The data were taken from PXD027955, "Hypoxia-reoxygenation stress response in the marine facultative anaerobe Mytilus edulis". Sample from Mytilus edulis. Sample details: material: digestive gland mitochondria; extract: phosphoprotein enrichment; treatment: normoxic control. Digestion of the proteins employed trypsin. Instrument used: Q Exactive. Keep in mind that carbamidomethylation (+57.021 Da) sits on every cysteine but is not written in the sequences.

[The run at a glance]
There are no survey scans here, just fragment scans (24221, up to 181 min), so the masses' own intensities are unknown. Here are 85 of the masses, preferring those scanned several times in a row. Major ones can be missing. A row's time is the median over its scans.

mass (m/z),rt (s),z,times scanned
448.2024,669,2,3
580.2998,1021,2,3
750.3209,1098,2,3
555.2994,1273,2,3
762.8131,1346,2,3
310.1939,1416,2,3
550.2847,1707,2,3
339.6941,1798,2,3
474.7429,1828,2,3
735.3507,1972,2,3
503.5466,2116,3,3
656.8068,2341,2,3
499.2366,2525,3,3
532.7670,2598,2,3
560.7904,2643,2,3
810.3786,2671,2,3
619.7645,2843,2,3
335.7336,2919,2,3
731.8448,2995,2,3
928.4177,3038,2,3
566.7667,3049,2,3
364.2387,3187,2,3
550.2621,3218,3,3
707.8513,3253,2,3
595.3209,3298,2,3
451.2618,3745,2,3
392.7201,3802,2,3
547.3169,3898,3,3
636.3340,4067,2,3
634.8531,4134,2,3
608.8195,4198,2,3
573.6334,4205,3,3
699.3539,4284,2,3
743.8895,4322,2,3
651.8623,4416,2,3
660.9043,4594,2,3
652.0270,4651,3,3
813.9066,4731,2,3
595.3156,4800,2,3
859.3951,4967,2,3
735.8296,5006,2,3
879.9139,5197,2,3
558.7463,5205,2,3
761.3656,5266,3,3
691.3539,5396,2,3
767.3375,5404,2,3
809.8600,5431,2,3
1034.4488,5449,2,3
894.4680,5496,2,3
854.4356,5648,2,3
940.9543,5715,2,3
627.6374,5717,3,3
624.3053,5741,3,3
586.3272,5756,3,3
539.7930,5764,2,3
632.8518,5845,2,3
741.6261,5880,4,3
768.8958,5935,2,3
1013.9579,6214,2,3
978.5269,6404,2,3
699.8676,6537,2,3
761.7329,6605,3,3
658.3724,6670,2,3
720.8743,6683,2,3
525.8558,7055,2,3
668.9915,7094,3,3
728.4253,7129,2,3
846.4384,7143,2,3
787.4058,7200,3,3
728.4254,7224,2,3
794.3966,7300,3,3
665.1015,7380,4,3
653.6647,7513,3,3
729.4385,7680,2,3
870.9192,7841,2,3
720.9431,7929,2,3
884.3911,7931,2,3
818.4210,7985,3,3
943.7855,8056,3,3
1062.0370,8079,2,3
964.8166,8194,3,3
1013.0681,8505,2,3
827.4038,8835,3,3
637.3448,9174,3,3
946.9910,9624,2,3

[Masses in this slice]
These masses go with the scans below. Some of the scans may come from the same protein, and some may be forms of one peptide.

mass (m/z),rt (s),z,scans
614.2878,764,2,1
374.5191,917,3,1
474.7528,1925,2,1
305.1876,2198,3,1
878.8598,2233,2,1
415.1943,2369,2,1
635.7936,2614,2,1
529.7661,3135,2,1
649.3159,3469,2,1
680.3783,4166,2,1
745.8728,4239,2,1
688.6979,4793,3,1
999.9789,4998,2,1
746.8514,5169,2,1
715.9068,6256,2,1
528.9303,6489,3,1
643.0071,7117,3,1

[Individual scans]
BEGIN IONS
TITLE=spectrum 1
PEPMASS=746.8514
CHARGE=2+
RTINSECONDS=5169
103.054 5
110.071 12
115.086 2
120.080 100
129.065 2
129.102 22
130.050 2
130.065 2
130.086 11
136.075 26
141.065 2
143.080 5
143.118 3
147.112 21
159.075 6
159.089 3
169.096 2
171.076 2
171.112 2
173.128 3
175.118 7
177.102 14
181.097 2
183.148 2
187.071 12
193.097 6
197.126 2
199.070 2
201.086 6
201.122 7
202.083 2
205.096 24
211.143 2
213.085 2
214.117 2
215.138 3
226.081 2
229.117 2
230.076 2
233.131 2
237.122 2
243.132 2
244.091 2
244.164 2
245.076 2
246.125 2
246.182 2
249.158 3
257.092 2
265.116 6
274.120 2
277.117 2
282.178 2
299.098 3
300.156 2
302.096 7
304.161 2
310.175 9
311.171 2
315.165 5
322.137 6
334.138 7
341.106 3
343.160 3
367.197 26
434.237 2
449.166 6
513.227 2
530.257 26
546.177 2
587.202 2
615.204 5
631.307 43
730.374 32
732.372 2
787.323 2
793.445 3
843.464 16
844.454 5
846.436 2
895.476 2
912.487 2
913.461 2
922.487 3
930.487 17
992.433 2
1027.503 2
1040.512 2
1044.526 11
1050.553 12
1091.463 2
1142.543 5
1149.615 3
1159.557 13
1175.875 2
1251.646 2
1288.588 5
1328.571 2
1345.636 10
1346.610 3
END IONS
Interpretation: FGEDNSLVTYGYK
Confidence: almost certain, 99%
Labelled peaks: 147.112 -> y(1), 310.175 -> y(2), 367.197 -> y(3), 530.257 -> y(4), 631.307 -> y(5), 730.374 -> y(6), 843.464 -> y(7), 930.487 -> y(8), 1044.526 -> y(9), 1159.557 -> y(10), 1288.588 -> y(11), 1345.636 -> y(12), 205.096 -> b(2), 334.138 -> b(3), 449.166 -> b(4), 129.102 -> y(1)-H2O, 130.086 -> y(1)-NH3, 513.227 -> y(4)-NH3, 912.487 -> y(8)-H2O, 913.461 -> y(8)-NH3, 1027.503 -> y(9)-NH3, 1142.543 -> y(10)-NH3, 546.177 -> b(5)-NH3, 1328.571 -> b(12)-H2O, 177.102 -> a(2), 159.075 -> internal GE-CO, 173.128 -> internal SL-CO, 187.071 -> internal GE, 201.122 -> internal SL, 202.083 -> internal NS, 230.076 -> internal DN, 237.122 -> internal TY-CO, 245.076 -> internal ED, 265.116 -> internal TY, 302.096 -> internal GED, 315.165 -> internal NSL, 322.137 -> internal TYG, 120.080 -> imm F, 136.075 -> imm Y

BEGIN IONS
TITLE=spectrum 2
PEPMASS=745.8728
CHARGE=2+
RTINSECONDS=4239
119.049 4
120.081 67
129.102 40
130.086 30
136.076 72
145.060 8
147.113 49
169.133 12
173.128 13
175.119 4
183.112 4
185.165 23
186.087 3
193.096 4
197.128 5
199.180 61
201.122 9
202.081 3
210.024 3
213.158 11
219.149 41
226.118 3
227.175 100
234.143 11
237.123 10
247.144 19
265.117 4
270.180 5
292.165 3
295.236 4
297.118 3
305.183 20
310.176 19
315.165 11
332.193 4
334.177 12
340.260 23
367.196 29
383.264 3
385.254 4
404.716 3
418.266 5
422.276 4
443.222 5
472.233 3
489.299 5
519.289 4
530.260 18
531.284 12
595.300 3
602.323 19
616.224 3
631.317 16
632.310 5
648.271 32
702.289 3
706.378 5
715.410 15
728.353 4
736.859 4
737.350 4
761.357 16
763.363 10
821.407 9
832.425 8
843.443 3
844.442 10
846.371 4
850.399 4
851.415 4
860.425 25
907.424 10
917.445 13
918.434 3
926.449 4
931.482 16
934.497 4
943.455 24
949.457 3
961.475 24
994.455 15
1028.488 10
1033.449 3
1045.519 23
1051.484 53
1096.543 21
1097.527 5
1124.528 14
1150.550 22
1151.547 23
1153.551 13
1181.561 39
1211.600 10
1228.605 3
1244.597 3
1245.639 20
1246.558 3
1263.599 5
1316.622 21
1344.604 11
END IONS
Interpretation: FGGRDDLVTYGYK
Confidence: highly likely, 90%
Labelled peaks: 147.113 -> y(1), 310.176 -> y(2), 367.196 -> y(3), 530.260 -> y(4), 631.317 -> y(5), 648.271 -> b(6), 761.357 -> b(7), 860.425 -> b(8), 961.475 -> b(9), 1124.528 -> b(10), 1181.561 -> b(11), 1344.604 -> b(12), 129.102 -> y(1)-H2O, 130.086 -> y(1)-NH3, 292.165 -> y(2)-H2O, 1211.600 -> y(10)-H2O, 943.455 -> b(9)-H2O, 472.233 -> b(9)-H2O++, 832.425 -> a(8), 1096.543 -> a(10), 1316.622 -> a(12), 736.859 -> prec-H2O++, 737.350 -> prec-NH3++, 120.081 -> imm F, 136.076 -> imm Y
Probably co-isolated: FVSLNSEIAAQNAK [z=2] - 247.144 -> b(2), 332.193 -> y(3), 334.177 -> b(3), 531.284 -> y(5), 602.323 -> y(6), 715.410 -> y(7), 931.482 -> y(9), 1045.519 -> y(10), 1245.639 -> y(12)

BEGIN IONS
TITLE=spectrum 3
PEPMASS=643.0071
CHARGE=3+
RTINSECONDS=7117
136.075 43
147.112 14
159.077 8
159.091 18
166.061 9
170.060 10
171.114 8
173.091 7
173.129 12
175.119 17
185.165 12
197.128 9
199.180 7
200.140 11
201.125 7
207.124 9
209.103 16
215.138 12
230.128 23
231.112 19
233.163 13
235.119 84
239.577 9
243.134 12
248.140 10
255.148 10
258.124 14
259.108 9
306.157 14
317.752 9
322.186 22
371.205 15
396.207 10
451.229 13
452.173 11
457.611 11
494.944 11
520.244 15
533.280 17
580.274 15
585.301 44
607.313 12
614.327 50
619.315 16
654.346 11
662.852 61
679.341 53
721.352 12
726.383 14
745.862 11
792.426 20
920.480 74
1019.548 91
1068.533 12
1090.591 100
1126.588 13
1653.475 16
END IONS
Interpretation: QFIVDPHAVQIVEEFR
Confidence: almost certain, 99%
Labelled peaks: 175.119 -> y(1), 322.186 -> y(2), 451.229 -> y(3), 580.274 -> y(4), 679.341 -> y(5), 792.426 -> y(6), 920.480 -> y(7), 1019.548 -> y(8), 1090.591 -> y(9), 614.327 -> y(10)++, 662.852 -> y(11)++, 654.346 -> y(11)-NH3++, 258.124 -> b(2)-H2O, 259.108 -> b(2)-NH3, 371.205 -> b(3)-H2O, 585.301 -> b(5)-H2O, 248.140 -> a(2), 171.114 -> internal AV, 207.124 -> internal PH-CO, 209.103 -> internal HA, 235.119 -> internal PH, 306.157 -> internal PHA, 533.280 -> internal PHAVQ

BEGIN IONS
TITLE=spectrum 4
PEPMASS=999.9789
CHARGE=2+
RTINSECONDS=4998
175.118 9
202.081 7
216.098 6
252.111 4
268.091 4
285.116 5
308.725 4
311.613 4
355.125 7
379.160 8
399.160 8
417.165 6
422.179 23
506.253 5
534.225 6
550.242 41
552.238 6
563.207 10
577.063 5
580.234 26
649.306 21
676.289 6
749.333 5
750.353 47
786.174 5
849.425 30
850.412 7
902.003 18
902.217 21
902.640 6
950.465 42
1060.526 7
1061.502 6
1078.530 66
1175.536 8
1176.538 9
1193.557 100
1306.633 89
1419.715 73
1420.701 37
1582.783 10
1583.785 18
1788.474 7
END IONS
Interpretation: SNTNYLLDQTVTVQSCR
Confidence: almost certain, 99%
Labelled peaks: 175.118 -> y(1), 422.179 -> y(3), 550.242 -> y(4), 649.306 -> y(5), 750.353 -> y(6), 849.425 -> y(7), 950.465 -> y(8), 1078.530 -> y(9), 1193.557 -> y(10), 1306.633 -> y(11), 1419.715 -> y(12), 1582.783 -> y(13), 202.081 -> b(2), 417.165 -> b(4), 580.234 -> b(5), 1060.526 -> y(9)-H2O, 1061.502 -> y(9)-NH3, 1175.536 -> y(10)-H2O, 1176.538 -> y(10)-NH3, 285.116 -> b(3)-H2O, 399.160 -> b(4)-H2O, 563.207 -> b(5)-NH3, 676.289 -> b(6)-NH3, 552.238 -> a(5), 216.098 -> internal NT, 379.160 -> internal TNY, 1583.785 -> y(13) isotope

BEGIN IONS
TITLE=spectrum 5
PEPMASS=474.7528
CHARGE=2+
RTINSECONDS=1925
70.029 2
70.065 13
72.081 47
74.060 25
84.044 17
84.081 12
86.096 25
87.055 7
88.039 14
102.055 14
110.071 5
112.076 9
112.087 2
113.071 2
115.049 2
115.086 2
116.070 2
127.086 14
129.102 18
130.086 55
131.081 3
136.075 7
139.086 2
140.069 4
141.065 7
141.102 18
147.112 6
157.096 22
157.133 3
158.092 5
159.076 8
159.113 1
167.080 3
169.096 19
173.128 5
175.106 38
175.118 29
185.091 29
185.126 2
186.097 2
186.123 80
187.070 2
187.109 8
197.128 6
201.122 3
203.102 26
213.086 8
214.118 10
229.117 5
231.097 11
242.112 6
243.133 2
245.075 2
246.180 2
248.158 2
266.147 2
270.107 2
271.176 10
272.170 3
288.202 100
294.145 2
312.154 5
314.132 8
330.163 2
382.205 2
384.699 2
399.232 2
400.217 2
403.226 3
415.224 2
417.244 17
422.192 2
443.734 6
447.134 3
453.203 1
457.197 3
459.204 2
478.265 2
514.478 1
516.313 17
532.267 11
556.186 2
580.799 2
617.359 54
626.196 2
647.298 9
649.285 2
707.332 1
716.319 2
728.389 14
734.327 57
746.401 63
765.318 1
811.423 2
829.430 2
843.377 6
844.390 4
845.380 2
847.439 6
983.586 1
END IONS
Interpretation: TTETVEIR
Confidence: almost certain, 99%
Labelled peaks: 175.118 -> y(1), 288.202 -> y(2), 417.244 -> y(3), 516.313 -> y(4), 617.359 -> y(5), 746.401 -> y(6), 203.102 -> b(2), 158.092 -> y(1)-NH3, 271.176 -> y(2)-NH3, 399.232 -> y(3)-H2O, 400.217 -> y(3)-NH3, 728.389 -> y(6)-H2O, 829.430 -> y(7)-H2O, 415.224 -> y(7)-H2O++, 185.091 -> b(2)-H2O, 314.132 -> b(3)-H2O, 74.060 -> a(1), 175.106 -> a(2), 173.128 -> internal TV-CO, 201.122 -> internal TV, 213.086 -> internal TE-H2O, 229.117 -> internal VE, 231.097 -> internal TE, 243.133 -> internal EI, 312.154 -> internal ETV-H2O, 330.163 -> internal ETV, 459.204 -> internal ETVE, 72.081 -> imm V, 84.044 -> imm E-H2O, 86.096 -> imm L/I, 102.055 -> imm E, 112.087 -> imm R-NH3, 186.097 -> b(2)-H2O isotope

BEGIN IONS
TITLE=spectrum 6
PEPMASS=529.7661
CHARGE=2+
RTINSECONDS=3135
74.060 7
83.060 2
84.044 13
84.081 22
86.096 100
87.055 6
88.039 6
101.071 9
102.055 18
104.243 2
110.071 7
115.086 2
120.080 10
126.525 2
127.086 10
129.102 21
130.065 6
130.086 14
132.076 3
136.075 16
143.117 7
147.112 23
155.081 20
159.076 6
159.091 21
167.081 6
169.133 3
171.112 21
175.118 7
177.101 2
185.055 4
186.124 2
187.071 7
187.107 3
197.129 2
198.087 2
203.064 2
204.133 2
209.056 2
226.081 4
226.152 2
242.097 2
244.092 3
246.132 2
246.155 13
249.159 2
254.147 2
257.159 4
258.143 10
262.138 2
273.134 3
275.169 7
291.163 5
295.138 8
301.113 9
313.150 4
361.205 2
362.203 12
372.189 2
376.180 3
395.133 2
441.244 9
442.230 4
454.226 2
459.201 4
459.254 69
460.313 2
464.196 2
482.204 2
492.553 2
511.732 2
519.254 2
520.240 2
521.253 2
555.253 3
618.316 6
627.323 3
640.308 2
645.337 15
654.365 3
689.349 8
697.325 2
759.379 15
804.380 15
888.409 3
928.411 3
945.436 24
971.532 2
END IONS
Interpretation: LGENWPSQK
Confidence: almost certain, 99%
Labelled peaks: 147.112 -> y(1), 275.169 -> y(2), 362.203 -> y(3), 459.254 -> y(4), 645.337 -> y(5), 759.379 -> y(6), 888.409 -> y(7), 945.436 -> y(8), 171.112 -> b(2), 697.325 -> b(6), 129.102 -> y(1)-H2O, 130.086 -> y(1)-NH3, 257.159 -> y(2)-H2O, 258.143 -> y(2)-NH3, 441.244 -> y(4)-H2O, 442.230 -> y(4)-NH3, 627.323 -> y(5)-H2O, 928.411 -> y(8)-NH3, 143.117 -> a(2), 521.253 -> prec-NH3++, 159.076 -> internal GE-CO, 187.071 -> internal GE, 226.081 -> internal EN-H2O, 244.092 -> internal EN, 295.138 -> internal PSQ-H2O, 301.113 -> internal GEN, 313.150 -> internal PSQ, 84.044 -> imm E-H2O, 84.081 -> imm K-NH3, 86.096 -> imm L/I, 87.055 -> imm N, 101.071 -> imm Q, 102.055 -> imm E, 159.091 -> imm W

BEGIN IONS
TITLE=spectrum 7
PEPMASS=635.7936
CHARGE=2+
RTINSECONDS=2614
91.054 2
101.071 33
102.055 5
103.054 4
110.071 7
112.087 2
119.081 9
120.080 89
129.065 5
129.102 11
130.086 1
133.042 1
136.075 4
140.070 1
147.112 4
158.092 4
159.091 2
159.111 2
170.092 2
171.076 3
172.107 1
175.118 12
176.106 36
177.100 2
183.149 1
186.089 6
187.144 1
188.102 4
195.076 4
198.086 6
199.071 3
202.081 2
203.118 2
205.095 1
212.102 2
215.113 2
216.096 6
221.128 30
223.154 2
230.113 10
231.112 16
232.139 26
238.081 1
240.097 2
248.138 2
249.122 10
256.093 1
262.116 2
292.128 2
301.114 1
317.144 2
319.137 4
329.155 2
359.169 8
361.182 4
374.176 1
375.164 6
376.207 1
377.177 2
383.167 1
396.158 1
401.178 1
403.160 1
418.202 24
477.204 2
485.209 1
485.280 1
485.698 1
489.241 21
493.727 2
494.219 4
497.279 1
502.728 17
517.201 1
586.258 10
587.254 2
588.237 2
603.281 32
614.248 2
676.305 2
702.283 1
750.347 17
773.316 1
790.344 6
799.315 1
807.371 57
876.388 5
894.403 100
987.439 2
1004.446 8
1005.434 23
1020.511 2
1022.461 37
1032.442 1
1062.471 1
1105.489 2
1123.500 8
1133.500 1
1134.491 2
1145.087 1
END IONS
Interpretation: FTQSGFNAGEGR
Confidence: almost certain, 99%
Labelled peaks: 175.118 -> y(1), 232.139 -> y(2), 361.182 -> y(3), 418.202 -> y(4), 489.241 -> y(5), 603.281 -> y(6), 750.347 -> y(7), 807.371 -> y(8), 894.403 -> y(9), 1022.461 -> y(10), 1123.500 -> y(11), 249.122 -> b(2), 377.177 -> b(3), 158.092 -> y(1)-NH3, 215.113 -> y(2)-NH3, 401.178 -> y(4)-NH3, 586.258 -> y(6)-NH3, 790.344 -> y(8)-NH3, 876.388 -> y(9)-H2O, 1004.446 -> y(10)-H2O, 1005.434 -> y(10)-NH3, 502.728 -> y(10)-H2O++, 1105.489 -> y(11)-H2O, 231.112 -> b(2)-H2O, 359.169 -> b(3)-H2O, 221.128 -> a(2), 129.065 -> internal AG, 177.100 -> internal GF-CO, 188.102 -> internal QS-CO, 198.086 -> internal QS-H2O, 205.095 -> internal GF, 212.102 -> internal TQ-H2O, 216.096 -> internal QS, 230.113 -> internal TQ, 262.116 -> internal FN, 292.128 -> internal SGF, 317.144 -> internal TQS, 319.137 -> internal GFN, 101.071 -> imm Q, 102.055 -> imm E, 112.087 -> imm R-NH3, 120.080 -> imm F

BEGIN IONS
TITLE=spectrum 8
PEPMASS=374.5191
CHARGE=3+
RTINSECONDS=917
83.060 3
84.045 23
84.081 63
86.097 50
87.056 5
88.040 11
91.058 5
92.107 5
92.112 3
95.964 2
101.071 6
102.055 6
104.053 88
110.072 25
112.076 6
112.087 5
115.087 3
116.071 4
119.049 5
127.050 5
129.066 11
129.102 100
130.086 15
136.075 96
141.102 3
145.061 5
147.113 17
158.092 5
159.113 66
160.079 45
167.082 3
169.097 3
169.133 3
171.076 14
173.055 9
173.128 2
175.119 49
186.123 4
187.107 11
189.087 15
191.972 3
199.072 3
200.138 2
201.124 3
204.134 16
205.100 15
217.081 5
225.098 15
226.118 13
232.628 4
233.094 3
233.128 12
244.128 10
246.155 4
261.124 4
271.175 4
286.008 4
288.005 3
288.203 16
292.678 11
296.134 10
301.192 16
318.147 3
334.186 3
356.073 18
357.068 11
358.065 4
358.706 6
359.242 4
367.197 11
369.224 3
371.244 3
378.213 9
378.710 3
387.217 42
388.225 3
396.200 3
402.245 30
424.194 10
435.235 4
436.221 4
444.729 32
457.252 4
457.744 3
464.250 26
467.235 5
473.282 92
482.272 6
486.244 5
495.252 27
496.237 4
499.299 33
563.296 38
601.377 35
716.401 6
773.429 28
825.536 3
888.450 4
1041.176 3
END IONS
Interpretation: SHAAGAYPYGK
Confidence: highly likely, 95%
Labelled peaks: 147.113 -> y(1), 204.134 -> y(2), 367.197 -> y(3), 464.250 -> y(4), 232.628 -> y(4)++, 225.098 -> b(2), 296.134 -> b(3), 424.194 -> b(5), 129.102 -> y(1)-H2O, 130.086 -> y(1)-NH3, 186.123 -> y(2)-H2O, 187.107 -> y(2)-NH3, 396.200 -> a(5), 84.081 -> imm K-NH3, 110.072 -> imm H, 136.075 -> imm Y
Probably co-isolated: MTDGDKANIR [z=3] - 175.119 -> y(1), 233.094 -> b(2), 288.203 -> y(2), 402.245 -> y(3), 473.282 -> y(4), 601.377 -> y(5), 716.401 -> y(6), 773.429 -> y(7), 888.450 -> y(8)

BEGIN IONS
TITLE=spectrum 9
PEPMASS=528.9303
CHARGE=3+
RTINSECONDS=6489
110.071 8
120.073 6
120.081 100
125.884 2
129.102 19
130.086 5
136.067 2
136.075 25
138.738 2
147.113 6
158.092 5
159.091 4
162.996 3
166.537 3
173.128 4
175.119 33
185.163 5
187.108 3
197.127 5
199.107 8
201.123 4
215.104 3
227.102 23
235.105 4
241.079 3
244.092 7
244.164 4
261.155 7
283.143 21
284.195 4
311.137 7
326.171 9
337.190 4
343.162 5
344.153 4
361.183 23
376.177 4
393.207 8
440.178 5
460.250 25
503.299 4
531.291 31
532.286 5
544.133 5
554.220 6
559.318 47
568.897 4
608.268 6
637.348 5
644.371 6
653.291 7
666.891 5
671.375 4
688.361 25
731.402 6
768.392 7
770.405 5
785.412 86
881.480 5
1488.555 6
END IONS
Interpretation: FYENVFPEVVGER
Confidence: almost certain, 99%
Labelled peaks: 175.119 -> y(1), 361.183 -> y(3), 460.250 -> y(4), 559.318 -> y(5), 688.361 -> y(6), 785.412 -> y(7), 393.207 -> y(7)++, 311.137 -> b(2), 440.178 -> b(3), 554.220 -> b(4), 653.291 -> b(5), 158.092 -> y(1)-NH3, 344.153 -> y(3)-NH3, 768.392 -> y(7)-NH3, 283.143 -> a(2), 199.107 -> internal PE-CO, 227.102 -> internal PE, 244.092 -> internal EN, 326.171 -> internal PEV, 343.162 -> internal ENV, 120.081 -> imm F, 136.075 -> imm Y

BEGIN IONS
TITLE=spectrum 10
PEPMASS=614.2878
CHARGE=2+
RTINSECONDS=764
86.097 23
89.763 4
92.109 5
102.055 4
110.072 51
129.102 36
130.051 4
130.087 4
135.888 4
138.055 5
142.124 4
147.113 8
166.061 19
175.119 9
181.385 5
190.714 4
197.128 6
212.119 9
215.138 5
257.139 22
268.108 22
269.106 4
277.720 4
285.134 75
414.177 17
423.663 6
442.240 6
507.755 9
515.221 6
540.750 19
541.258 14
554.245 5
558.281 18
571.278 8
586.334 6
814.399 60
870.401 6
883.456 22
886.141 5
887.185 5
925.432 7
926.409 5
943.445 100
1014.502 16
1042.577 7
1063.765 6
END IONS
Interpretation: FHEGSVHCVR
Confidence: almost certain, 99%
Labelled peaks: 175.119 -> y(1), 571.278 -> y(4), 814.399 -> y(7), 943.445 -> y(8), 540.750 -> y(9)++, 285.134 -> b(2), 414.177 -> b(3), 554.245 -> y(4)-NH3, 925.432 -> y(8)-H2O, 926.409 -> y(8)-NH3, 257.139 -> a(2), 102.055 -> imm E, 110.072 -> imm H

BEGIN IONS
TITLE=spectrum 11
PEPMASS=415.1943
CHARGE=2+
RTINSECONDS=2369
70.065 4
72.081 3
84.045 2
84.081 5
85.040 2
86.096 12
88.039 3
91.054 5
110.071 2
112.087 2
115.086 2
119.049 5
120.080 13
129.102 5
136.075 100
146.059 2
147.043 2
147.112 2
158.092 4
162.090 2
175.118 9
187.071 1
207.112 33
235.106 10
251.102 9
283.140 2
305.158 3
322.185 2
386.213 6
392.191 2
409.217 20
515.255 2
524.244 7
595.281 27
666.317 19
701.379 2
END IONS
Interpretation: YAADSFR
Confidence: almost certain, 99%
Labelled peaks: 175.118 -> y(1), 322.185 -> y(2), 409.217 -> y(3), 524.244 -> y(4), 595.281 -> y(5), 666.317 -> y(6), 235.106 -> b(2), 158.092 -> y(1)-NH3, 305.158 -> y(2)-NH3, 392.191 -> y(3)-NH3, 207.112 -> a(2), 187.071 -> internal AD, 88.039 -> imm D, 112.087 -> imm R-NH3, 120.080 -> imm F, 136.075 -> imm Y

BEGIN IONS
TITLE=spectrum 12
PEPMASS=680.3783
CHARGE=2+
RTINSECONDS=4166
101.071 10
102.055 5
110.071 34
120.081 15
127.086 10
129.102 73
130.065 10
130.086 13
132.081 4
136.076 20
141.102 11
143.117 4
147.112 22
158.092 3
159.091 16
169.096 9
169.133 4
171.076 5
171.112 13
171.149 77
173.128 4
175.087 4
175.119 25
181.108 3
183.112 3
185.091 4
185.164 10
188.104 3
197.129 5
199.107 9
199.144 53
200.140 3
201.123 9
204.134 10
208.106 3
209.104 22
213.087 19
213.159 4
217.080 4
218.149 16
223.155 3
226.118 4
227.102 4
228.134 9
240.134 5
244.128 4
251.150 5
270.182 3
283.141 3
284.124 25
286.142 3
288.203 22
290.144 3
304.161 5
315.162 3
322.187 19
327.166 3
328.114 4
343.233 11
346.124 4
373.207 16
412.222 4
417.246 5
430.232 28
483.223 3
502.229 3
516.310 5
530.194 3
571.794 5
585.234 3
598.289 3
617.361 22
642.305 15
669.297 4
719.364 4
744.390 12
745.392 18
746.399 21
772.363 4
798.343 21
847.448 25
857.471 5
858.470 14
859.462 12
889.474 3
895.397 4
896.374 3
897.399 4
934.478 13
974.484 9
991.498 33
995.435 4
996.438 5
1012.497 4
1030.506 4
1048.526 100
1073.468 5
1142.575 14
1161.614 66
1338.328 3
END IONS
Interpretation: VVLGGSTETVEIR
Confidence: almost certain, 99%
Labelled peaks: 175.119 -> y(1), 288.203 -> y(2), 417.246 -> y(3), 516.310 -> y(4), 617.361 -> y(5), 746.399 -> y(6), 847.448 -> y(7), 934.478 -> y(8), 991.498 -> y(9), 1048.526 -> y(10), 1161.614 -> y(11), 199.144 -> b(2), 158.092 -> y(1)-NH3, 974.484 -> y(9)-NH3, 1030.506 -> y(10)-H2O, 171.149 -> a(2), 228.134 -> internal LGG, 270.182 -> internal VLG, 102.055 -> imm E
Probably co-isolated: AHLMSEEVPADWDSKPVK [z=3] - 147.112 -> y(1), 209.104 -> b(2), 322.187 -> b(3), 343.233 -> y(3), 669.297 -> b(6), 798.343 -> b(7), 859.462 -> y(7), 1142.575 -> y(10)

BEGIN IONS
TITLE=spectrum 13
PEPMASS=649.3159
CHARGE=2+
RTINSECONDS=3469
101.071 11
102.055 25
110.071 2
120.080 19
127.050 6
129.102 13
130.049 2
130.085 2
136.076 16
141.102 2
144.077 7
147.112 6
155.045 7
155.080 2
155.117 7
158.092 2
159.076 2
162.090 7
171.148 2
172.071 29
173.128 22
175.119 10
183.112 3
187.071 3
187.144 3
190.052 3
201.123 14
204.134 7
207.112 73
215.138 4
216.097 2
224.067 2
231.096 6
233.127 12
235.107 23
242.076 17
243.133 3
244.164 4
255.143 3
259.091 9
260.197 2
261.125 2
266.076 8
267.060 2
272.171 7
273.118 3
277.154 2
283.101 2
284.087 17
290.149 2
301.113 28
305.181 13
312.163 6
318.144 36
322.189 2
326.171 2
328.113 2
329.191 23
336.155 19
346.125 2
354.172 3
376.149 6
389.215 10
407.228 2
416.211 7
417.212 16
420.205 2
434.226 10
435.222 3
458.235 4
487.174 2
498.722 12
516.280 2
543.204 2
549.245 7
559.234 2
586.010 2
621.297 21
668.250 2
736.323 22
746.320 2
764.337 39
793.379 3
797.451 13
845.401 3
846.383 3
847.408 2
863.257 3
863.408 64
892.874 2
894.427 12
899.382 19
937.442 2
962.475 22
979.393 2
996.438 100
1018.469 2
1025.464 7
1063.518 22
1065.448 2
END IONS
Interpretation: SFTVVNTDETGK
Confidence: almost certain, 99%
Labelled peaks: 147.112 -> y(1), 204.134 -> y(2), 305.181 -> y(3), 434.226 -> y(4), 549.245 -> y(5), 764.337 -> y(7), 863.408 -> y(8), 962.475 -> y(9), 1063.518 -> y(10), 235.107 -> b(2), 336.155 -> b(3), 435.222 -> b(4), 129.102 -> y(1)-H2O, 130.085 -> y(1)-NH3, 416.211 -> y(4)-H2O, 746.320 -> y(7)-H2O, 845.401 -> y(8)-H2O, 318.144 -> b(3)-H2O, 417.212 -> b(4)-H2O, 516.280 -> b(5)-H2O, 207.112 -> a(2), 407.228 -> a(4), 328.113 -> internal TDE-H2O, 346.125 -> internal TDE, 102.055 -> imm E, 120.080 -> imm F
Probably co-isolated: NGEPYDYEGPR [z=2] - 172.071 -> b(2), 175.119 -> y(1), 272.171 -> y(2), 301.113 -> b(3), 329.191 -> y(3), 458.235 -> y(4), 621.297 -> y(5), 736.323 -> y(6), 899.382 -> y(7), 996.438 -> y(8)

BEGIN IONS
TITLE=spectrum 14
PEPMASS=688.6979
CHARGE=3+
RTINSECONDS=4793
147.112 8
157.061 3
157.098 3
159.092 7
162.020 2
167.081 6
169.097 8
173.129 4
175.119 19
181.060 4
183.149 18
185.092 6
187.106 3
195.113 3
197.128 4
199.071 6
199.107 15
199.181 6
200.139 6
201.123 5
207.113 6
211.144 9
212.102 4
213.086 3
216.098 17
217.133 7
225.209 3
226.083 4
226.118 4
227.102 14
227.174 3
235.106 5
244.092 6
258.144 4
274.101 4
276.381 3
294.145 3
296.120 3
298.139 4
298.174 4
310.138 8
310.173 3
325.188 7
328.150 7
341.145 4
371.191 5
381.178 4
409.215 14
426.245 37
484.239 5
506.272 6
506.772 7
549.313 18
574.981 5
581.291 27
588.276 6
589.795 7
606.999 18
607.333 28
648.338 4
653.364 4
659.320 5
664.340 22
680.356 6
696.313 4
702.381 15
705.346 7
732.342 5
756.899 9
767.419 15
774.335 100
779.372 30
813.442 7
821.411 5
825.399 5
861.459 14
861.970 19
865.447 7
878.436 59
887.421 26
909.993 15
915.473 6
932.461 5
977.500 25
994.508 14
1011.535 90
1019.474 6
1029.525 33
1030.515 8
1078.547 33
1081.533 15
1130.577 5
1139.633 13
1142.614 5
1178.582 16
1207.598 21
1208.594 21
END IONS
Interpretation: NEPPLSADVKPFNQVPGPR via the M+2 peak
Confidence: highly likely, 90%
Labelled peaks: 175.119 -> y(1), 426.245 -> y(4), 653.364 -> y(6), 767.419 -> y(7), 1011.535 -> y(9), 506.272 -> y(9)++, 1139.633 -> y(10), 861.459 -> y(16)++, 909.993 -> y(17)++, 606.999 -> y(17)+++, 244.092 -> b(2), 341.145 -> b(3), 648.338 -> b(12)++, 705.346 -> b(13)++, 409.215 -> y(4)-NH3, 994.508 -> y(9)-NH3, 226.083 -> b(2)-H2O, 1130.577 -> b(11)-H2O, 216.098 -> a(2), 274.101 -> internal SAD, 298.174 -> internal PLS, 325.188 -> internal QVP, 484.239 -> internal PLSAD, 581.291 -> internal PPLSAD, 506.772 -> y(9)++ isotope, 607.333 -> y(17)+++ isotope

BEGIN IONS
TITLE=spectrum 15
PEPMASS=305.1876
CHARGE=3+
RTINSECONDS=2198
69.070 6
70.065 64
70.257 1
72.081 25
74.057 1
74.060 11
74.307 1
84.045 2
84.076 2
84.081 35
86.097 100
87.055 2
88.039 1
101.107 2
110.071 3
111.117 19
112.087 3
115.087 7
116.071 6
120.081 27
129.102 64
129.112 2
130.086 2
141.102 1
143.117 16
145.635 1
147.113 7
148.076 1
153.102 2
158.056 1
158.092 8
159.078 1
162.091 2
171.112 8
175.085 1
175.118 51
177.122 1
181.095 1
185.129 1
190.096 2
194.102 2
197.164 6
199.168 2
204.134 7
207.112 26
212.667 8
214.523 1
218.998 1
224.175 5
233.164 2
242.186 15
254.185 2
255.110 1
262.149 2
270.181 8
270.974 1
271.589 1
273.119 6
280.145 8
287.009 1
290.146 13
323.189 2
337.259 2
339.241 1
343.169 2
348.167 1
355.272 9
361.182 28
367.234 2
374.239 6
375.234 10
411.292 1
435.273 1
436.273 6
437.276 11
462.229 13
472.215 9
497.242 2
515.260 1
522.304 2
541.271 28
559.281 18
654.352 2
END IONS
Interpretation: LKLPTADR
Confidence: almost certain, 98%
Labelled peaks: 175.118 -> y(1), 290.146 -> y(2), 361.182 -> y(3), 181.095 -> y(3)++, 462.229 -> y(4), 559.281 -> y(5), 280.145 -> y(5)++, 242.186 -> b(2), 355.272 -> b(3), 158.092 -> y(1)-NH3, 273.119 -> y(2)-NH3, 343.169 -> y(3)-H2O, 541.271 -> y(5)-H2O, 654.352 -> y(6)-H2O, 224.175 -> b(2)-H2O, 337.259 -> b(3)-H2O, 339.241 -> internal KLP, 70.065 -> imm P, 74.060 -> imm T, 84.081 -> imm K-NH3, 86.097 -> imm L/I, 88.039 -> imm D, 101.107 -> imm K, 112.087 -> imm R-NH3, 129.112 -> imm R

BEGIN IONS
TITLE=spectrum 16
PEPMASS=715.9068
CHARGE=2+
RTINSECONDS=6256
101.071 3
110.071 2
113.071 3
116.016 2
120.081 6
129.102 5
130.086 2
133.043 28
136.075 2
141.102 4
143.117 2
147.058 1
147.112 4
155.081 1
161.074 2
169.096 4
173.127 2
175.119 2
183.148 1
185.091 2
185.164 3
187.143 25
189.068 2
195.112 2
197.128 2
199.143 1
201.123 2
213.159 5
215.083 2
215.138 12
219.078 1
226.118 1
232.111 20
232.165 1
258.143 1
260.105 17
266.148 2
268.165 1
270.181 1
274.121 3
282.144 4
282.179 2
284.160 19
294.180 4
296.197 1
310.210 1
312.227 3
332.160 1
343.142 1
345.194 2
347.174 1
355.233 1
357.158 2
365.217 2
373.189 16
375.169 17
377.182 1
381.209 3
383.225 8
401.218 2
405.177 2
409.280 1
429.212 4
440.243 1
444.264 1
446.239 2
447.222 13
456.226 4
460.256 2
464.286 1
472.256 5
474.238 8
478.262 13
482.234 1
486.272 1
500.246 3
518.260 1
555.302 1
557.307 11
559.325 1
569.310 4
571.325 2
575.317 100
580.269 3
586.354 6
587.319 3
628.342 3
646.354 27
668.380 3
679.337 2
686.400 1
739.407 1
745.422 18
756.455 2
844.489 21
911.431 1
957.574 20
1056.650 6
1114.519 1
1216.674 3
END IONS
Interpretation: TLCVLVVAPPSFK
Confidence: almost certain, 99%
Labelled peaks: 147.112 -> y(1), 294.180 -> y(2), 381.209 -> y(3), 478.262 -> y(4), 575.317 -> y(5), 646.354 -> y(6), 745.422 -> y(7), 844.489 -> y(8), 957.574 -> y(9), 1056.650 -> y(10), 1216.674 -> y(11), 215.138 -> b(2), 375.169 -> b(3), 474.238 -> b(4), 587.319 -> b(5), 129.102 -> y(1)-H2O, 130.086 -> y(1)-NH3, 460.256 -> y(4)-H2O, 557.307 -> y(5)-H2O, 628.342 -> y(6)-H2O, 197.128 -> b(2)-H2O, 357.158 -> b(3)-H2O, 456.226 -> b(4)-H2O, 569.310 -> b(5)-H2O, 668.380 -> b(6)-H2O, 187.143 -> a(2), 347.174 -> a(3), 446.239 -> a(4), 559.325 -> a(5), 141.102 -> internal AP-CO, 169.096 -> internal AP, 185.091 -> internal PS, 185.164 -> internal VL-CO, 195.112 -> internal PP, 199.143 -> internal VV, 213.159 -> internal VL, 266.148 -> internal APP, 268.165 -> internal VAP, 270.181 -> internal VVA, 274.121 -> internal LC, 282.144 -> internal PPS, 312.227 -> internal VLV, 332.160 -> internal PSF, 365.217 -> internal VAPP, 429.212 -> internal PPSF, 472.256 -> internal CVLV, 486.272 -> internal LCVL, 120.081 -> imm F, 133.043 -> imm C(cam)
Probably co-isolated: GMALNLERDNVGVVVFGNDK [z=3] - 189.068 -> b(2), 260.105 -> b(3), 373.189 -> b(4), 580.269 -> y(5), 679.337 -> y(6)

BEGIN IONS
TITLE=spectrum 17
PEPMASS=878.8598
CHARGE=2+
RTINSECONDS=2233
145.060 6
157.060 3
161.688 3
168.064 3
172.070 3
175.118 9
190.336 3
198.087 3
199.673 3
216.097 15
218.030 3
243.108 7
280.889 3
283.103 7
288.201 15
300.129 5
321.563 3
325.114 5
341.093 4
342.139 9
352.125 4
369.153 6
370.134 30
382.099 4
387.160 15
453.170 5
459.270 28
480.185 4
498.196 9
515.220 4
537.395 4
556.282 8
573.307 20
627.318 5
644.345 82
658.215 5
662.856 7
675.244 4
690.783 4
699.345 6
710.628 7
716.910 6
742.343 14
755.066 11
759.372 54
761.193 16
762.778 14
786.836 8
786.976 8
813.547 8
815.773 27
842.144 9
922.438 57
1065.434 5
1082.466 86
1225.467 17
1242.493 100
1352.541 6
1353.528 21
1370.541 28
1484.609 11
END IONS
Interpretation: SGAGNQCCYDANGNLR
Confidence: almost certain, 99%
Labelled peaks: 175.118 -> y(1), 288.201 -> y(2), 459.270 -> y(4), 573.307 -> y(5), 644.345 -> y(6), 759.372 -> y(7), 922.438 -> y(8), 1082.466 -> y(9), 1242.493 -> y(10), 1370.541 -> y(11), 1484.609 -> y(12), 145.060 -> b(2), 216.097 -> b(3), 387.160 -> b(5), 515.220 -> b(6), 675.244 -> b(7), 556.282 -> y(5)-NH3, 627.318 -> y(6)-NH3, 742.343 -> y(7)-NH3, 1065.434 -> y(9)-NH3, 1225.467 -> y(10)-NH3, 1352.541 -> y(11)-H2O, 1353.528 -> y(11)-NH3, 198.087 -> b(3)-H2O, 369.153 -> b(5)-H2O, 370.134 -> b(5)-NH3, 498.196 -> b(6)-NH3, 658.215 -> b(7)-NH3, 172.070 -> internal GN, 243.108 -> internal NQ, 300.129 -> internal GNQ

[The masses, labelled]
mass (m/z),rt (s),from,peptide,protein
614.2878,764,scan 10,FHEGSVHCVR,Uncharacterized protein (A0A8S3TN38)
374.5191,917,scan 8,SHAAGAYPYGK,Uncharacterized protein (A0A8S3TN38)
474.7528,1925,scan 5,TTETVEIR,Uncharacterized protein (A0A8S3TN38)
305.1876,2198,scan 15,LKLPTADR,Uncharacterized protein (A0A8S3TN38)
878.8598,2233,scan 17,SGAGNQCCYDANGNLR,Uncharacterized protein (A0A8S3TN38)
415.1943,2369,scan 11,YAADSFR,Uncharacterized protein (A0A8S3TN38)
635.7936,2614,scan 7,FTQSGFNAGEGR,Uncharacterized protein (A0A8S3TN38)
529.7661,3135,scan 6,LGENWPSQK,Uncharacterized protein (A0A8S3TN38)
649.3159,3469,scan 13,SFTVVNTDETGK,Uncharacterized protein (A0A8S3TN38)
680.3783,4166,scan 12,VVLGGSTETVEIR,Uncharacterized protein (A0A8S3TN38)
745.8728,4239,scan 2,FGGRDDLVTYGYK,Uncharacterized protein (A0A8S3TN38)
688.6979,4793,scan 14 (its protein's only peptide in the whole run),NEPPLSADVKPFNQVPGPR via the M+2 peak,CYP49A (A0A8S3Q343) (rests on one peptide)
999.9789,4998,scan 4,SNTNYLLDQTVTVQSCR,Uncharacterized protein (A0A8S3TN38)
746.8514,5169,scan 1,FGEDNSLVTYGYK,Uncharacterized protein (A0A8S3TN38)
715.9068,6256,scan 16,TLCVLVVAPPSFK,Uncharacterized protein (A0A8S3TN38)
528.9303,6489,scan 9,FYENVFPEVVGER,Uncharacterized protein (A0A8S3TN38)
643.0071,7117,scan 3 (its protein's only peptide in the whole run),QFIVDPHAVQIVEEFR,ALOX5 (A0A8S3R8B0) (rests on one peptide)

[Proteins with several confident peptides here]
- Scans 1, 2, 4, 5, 6, 7, 8, 9, 10, 11, 12, 13, 15, 16 and 17: 15 peptides of Uncharacterized protein (MEDL_47722, A0A8S3TN38). These scans cover residues 205-216, 319-331, 416-424, 493-515, 625-637, 656-671, 699-710, 733-745, 880-896, 1213-1225, 1461-1470, 1506-1516 and 1635-1647 of its 1950 residues.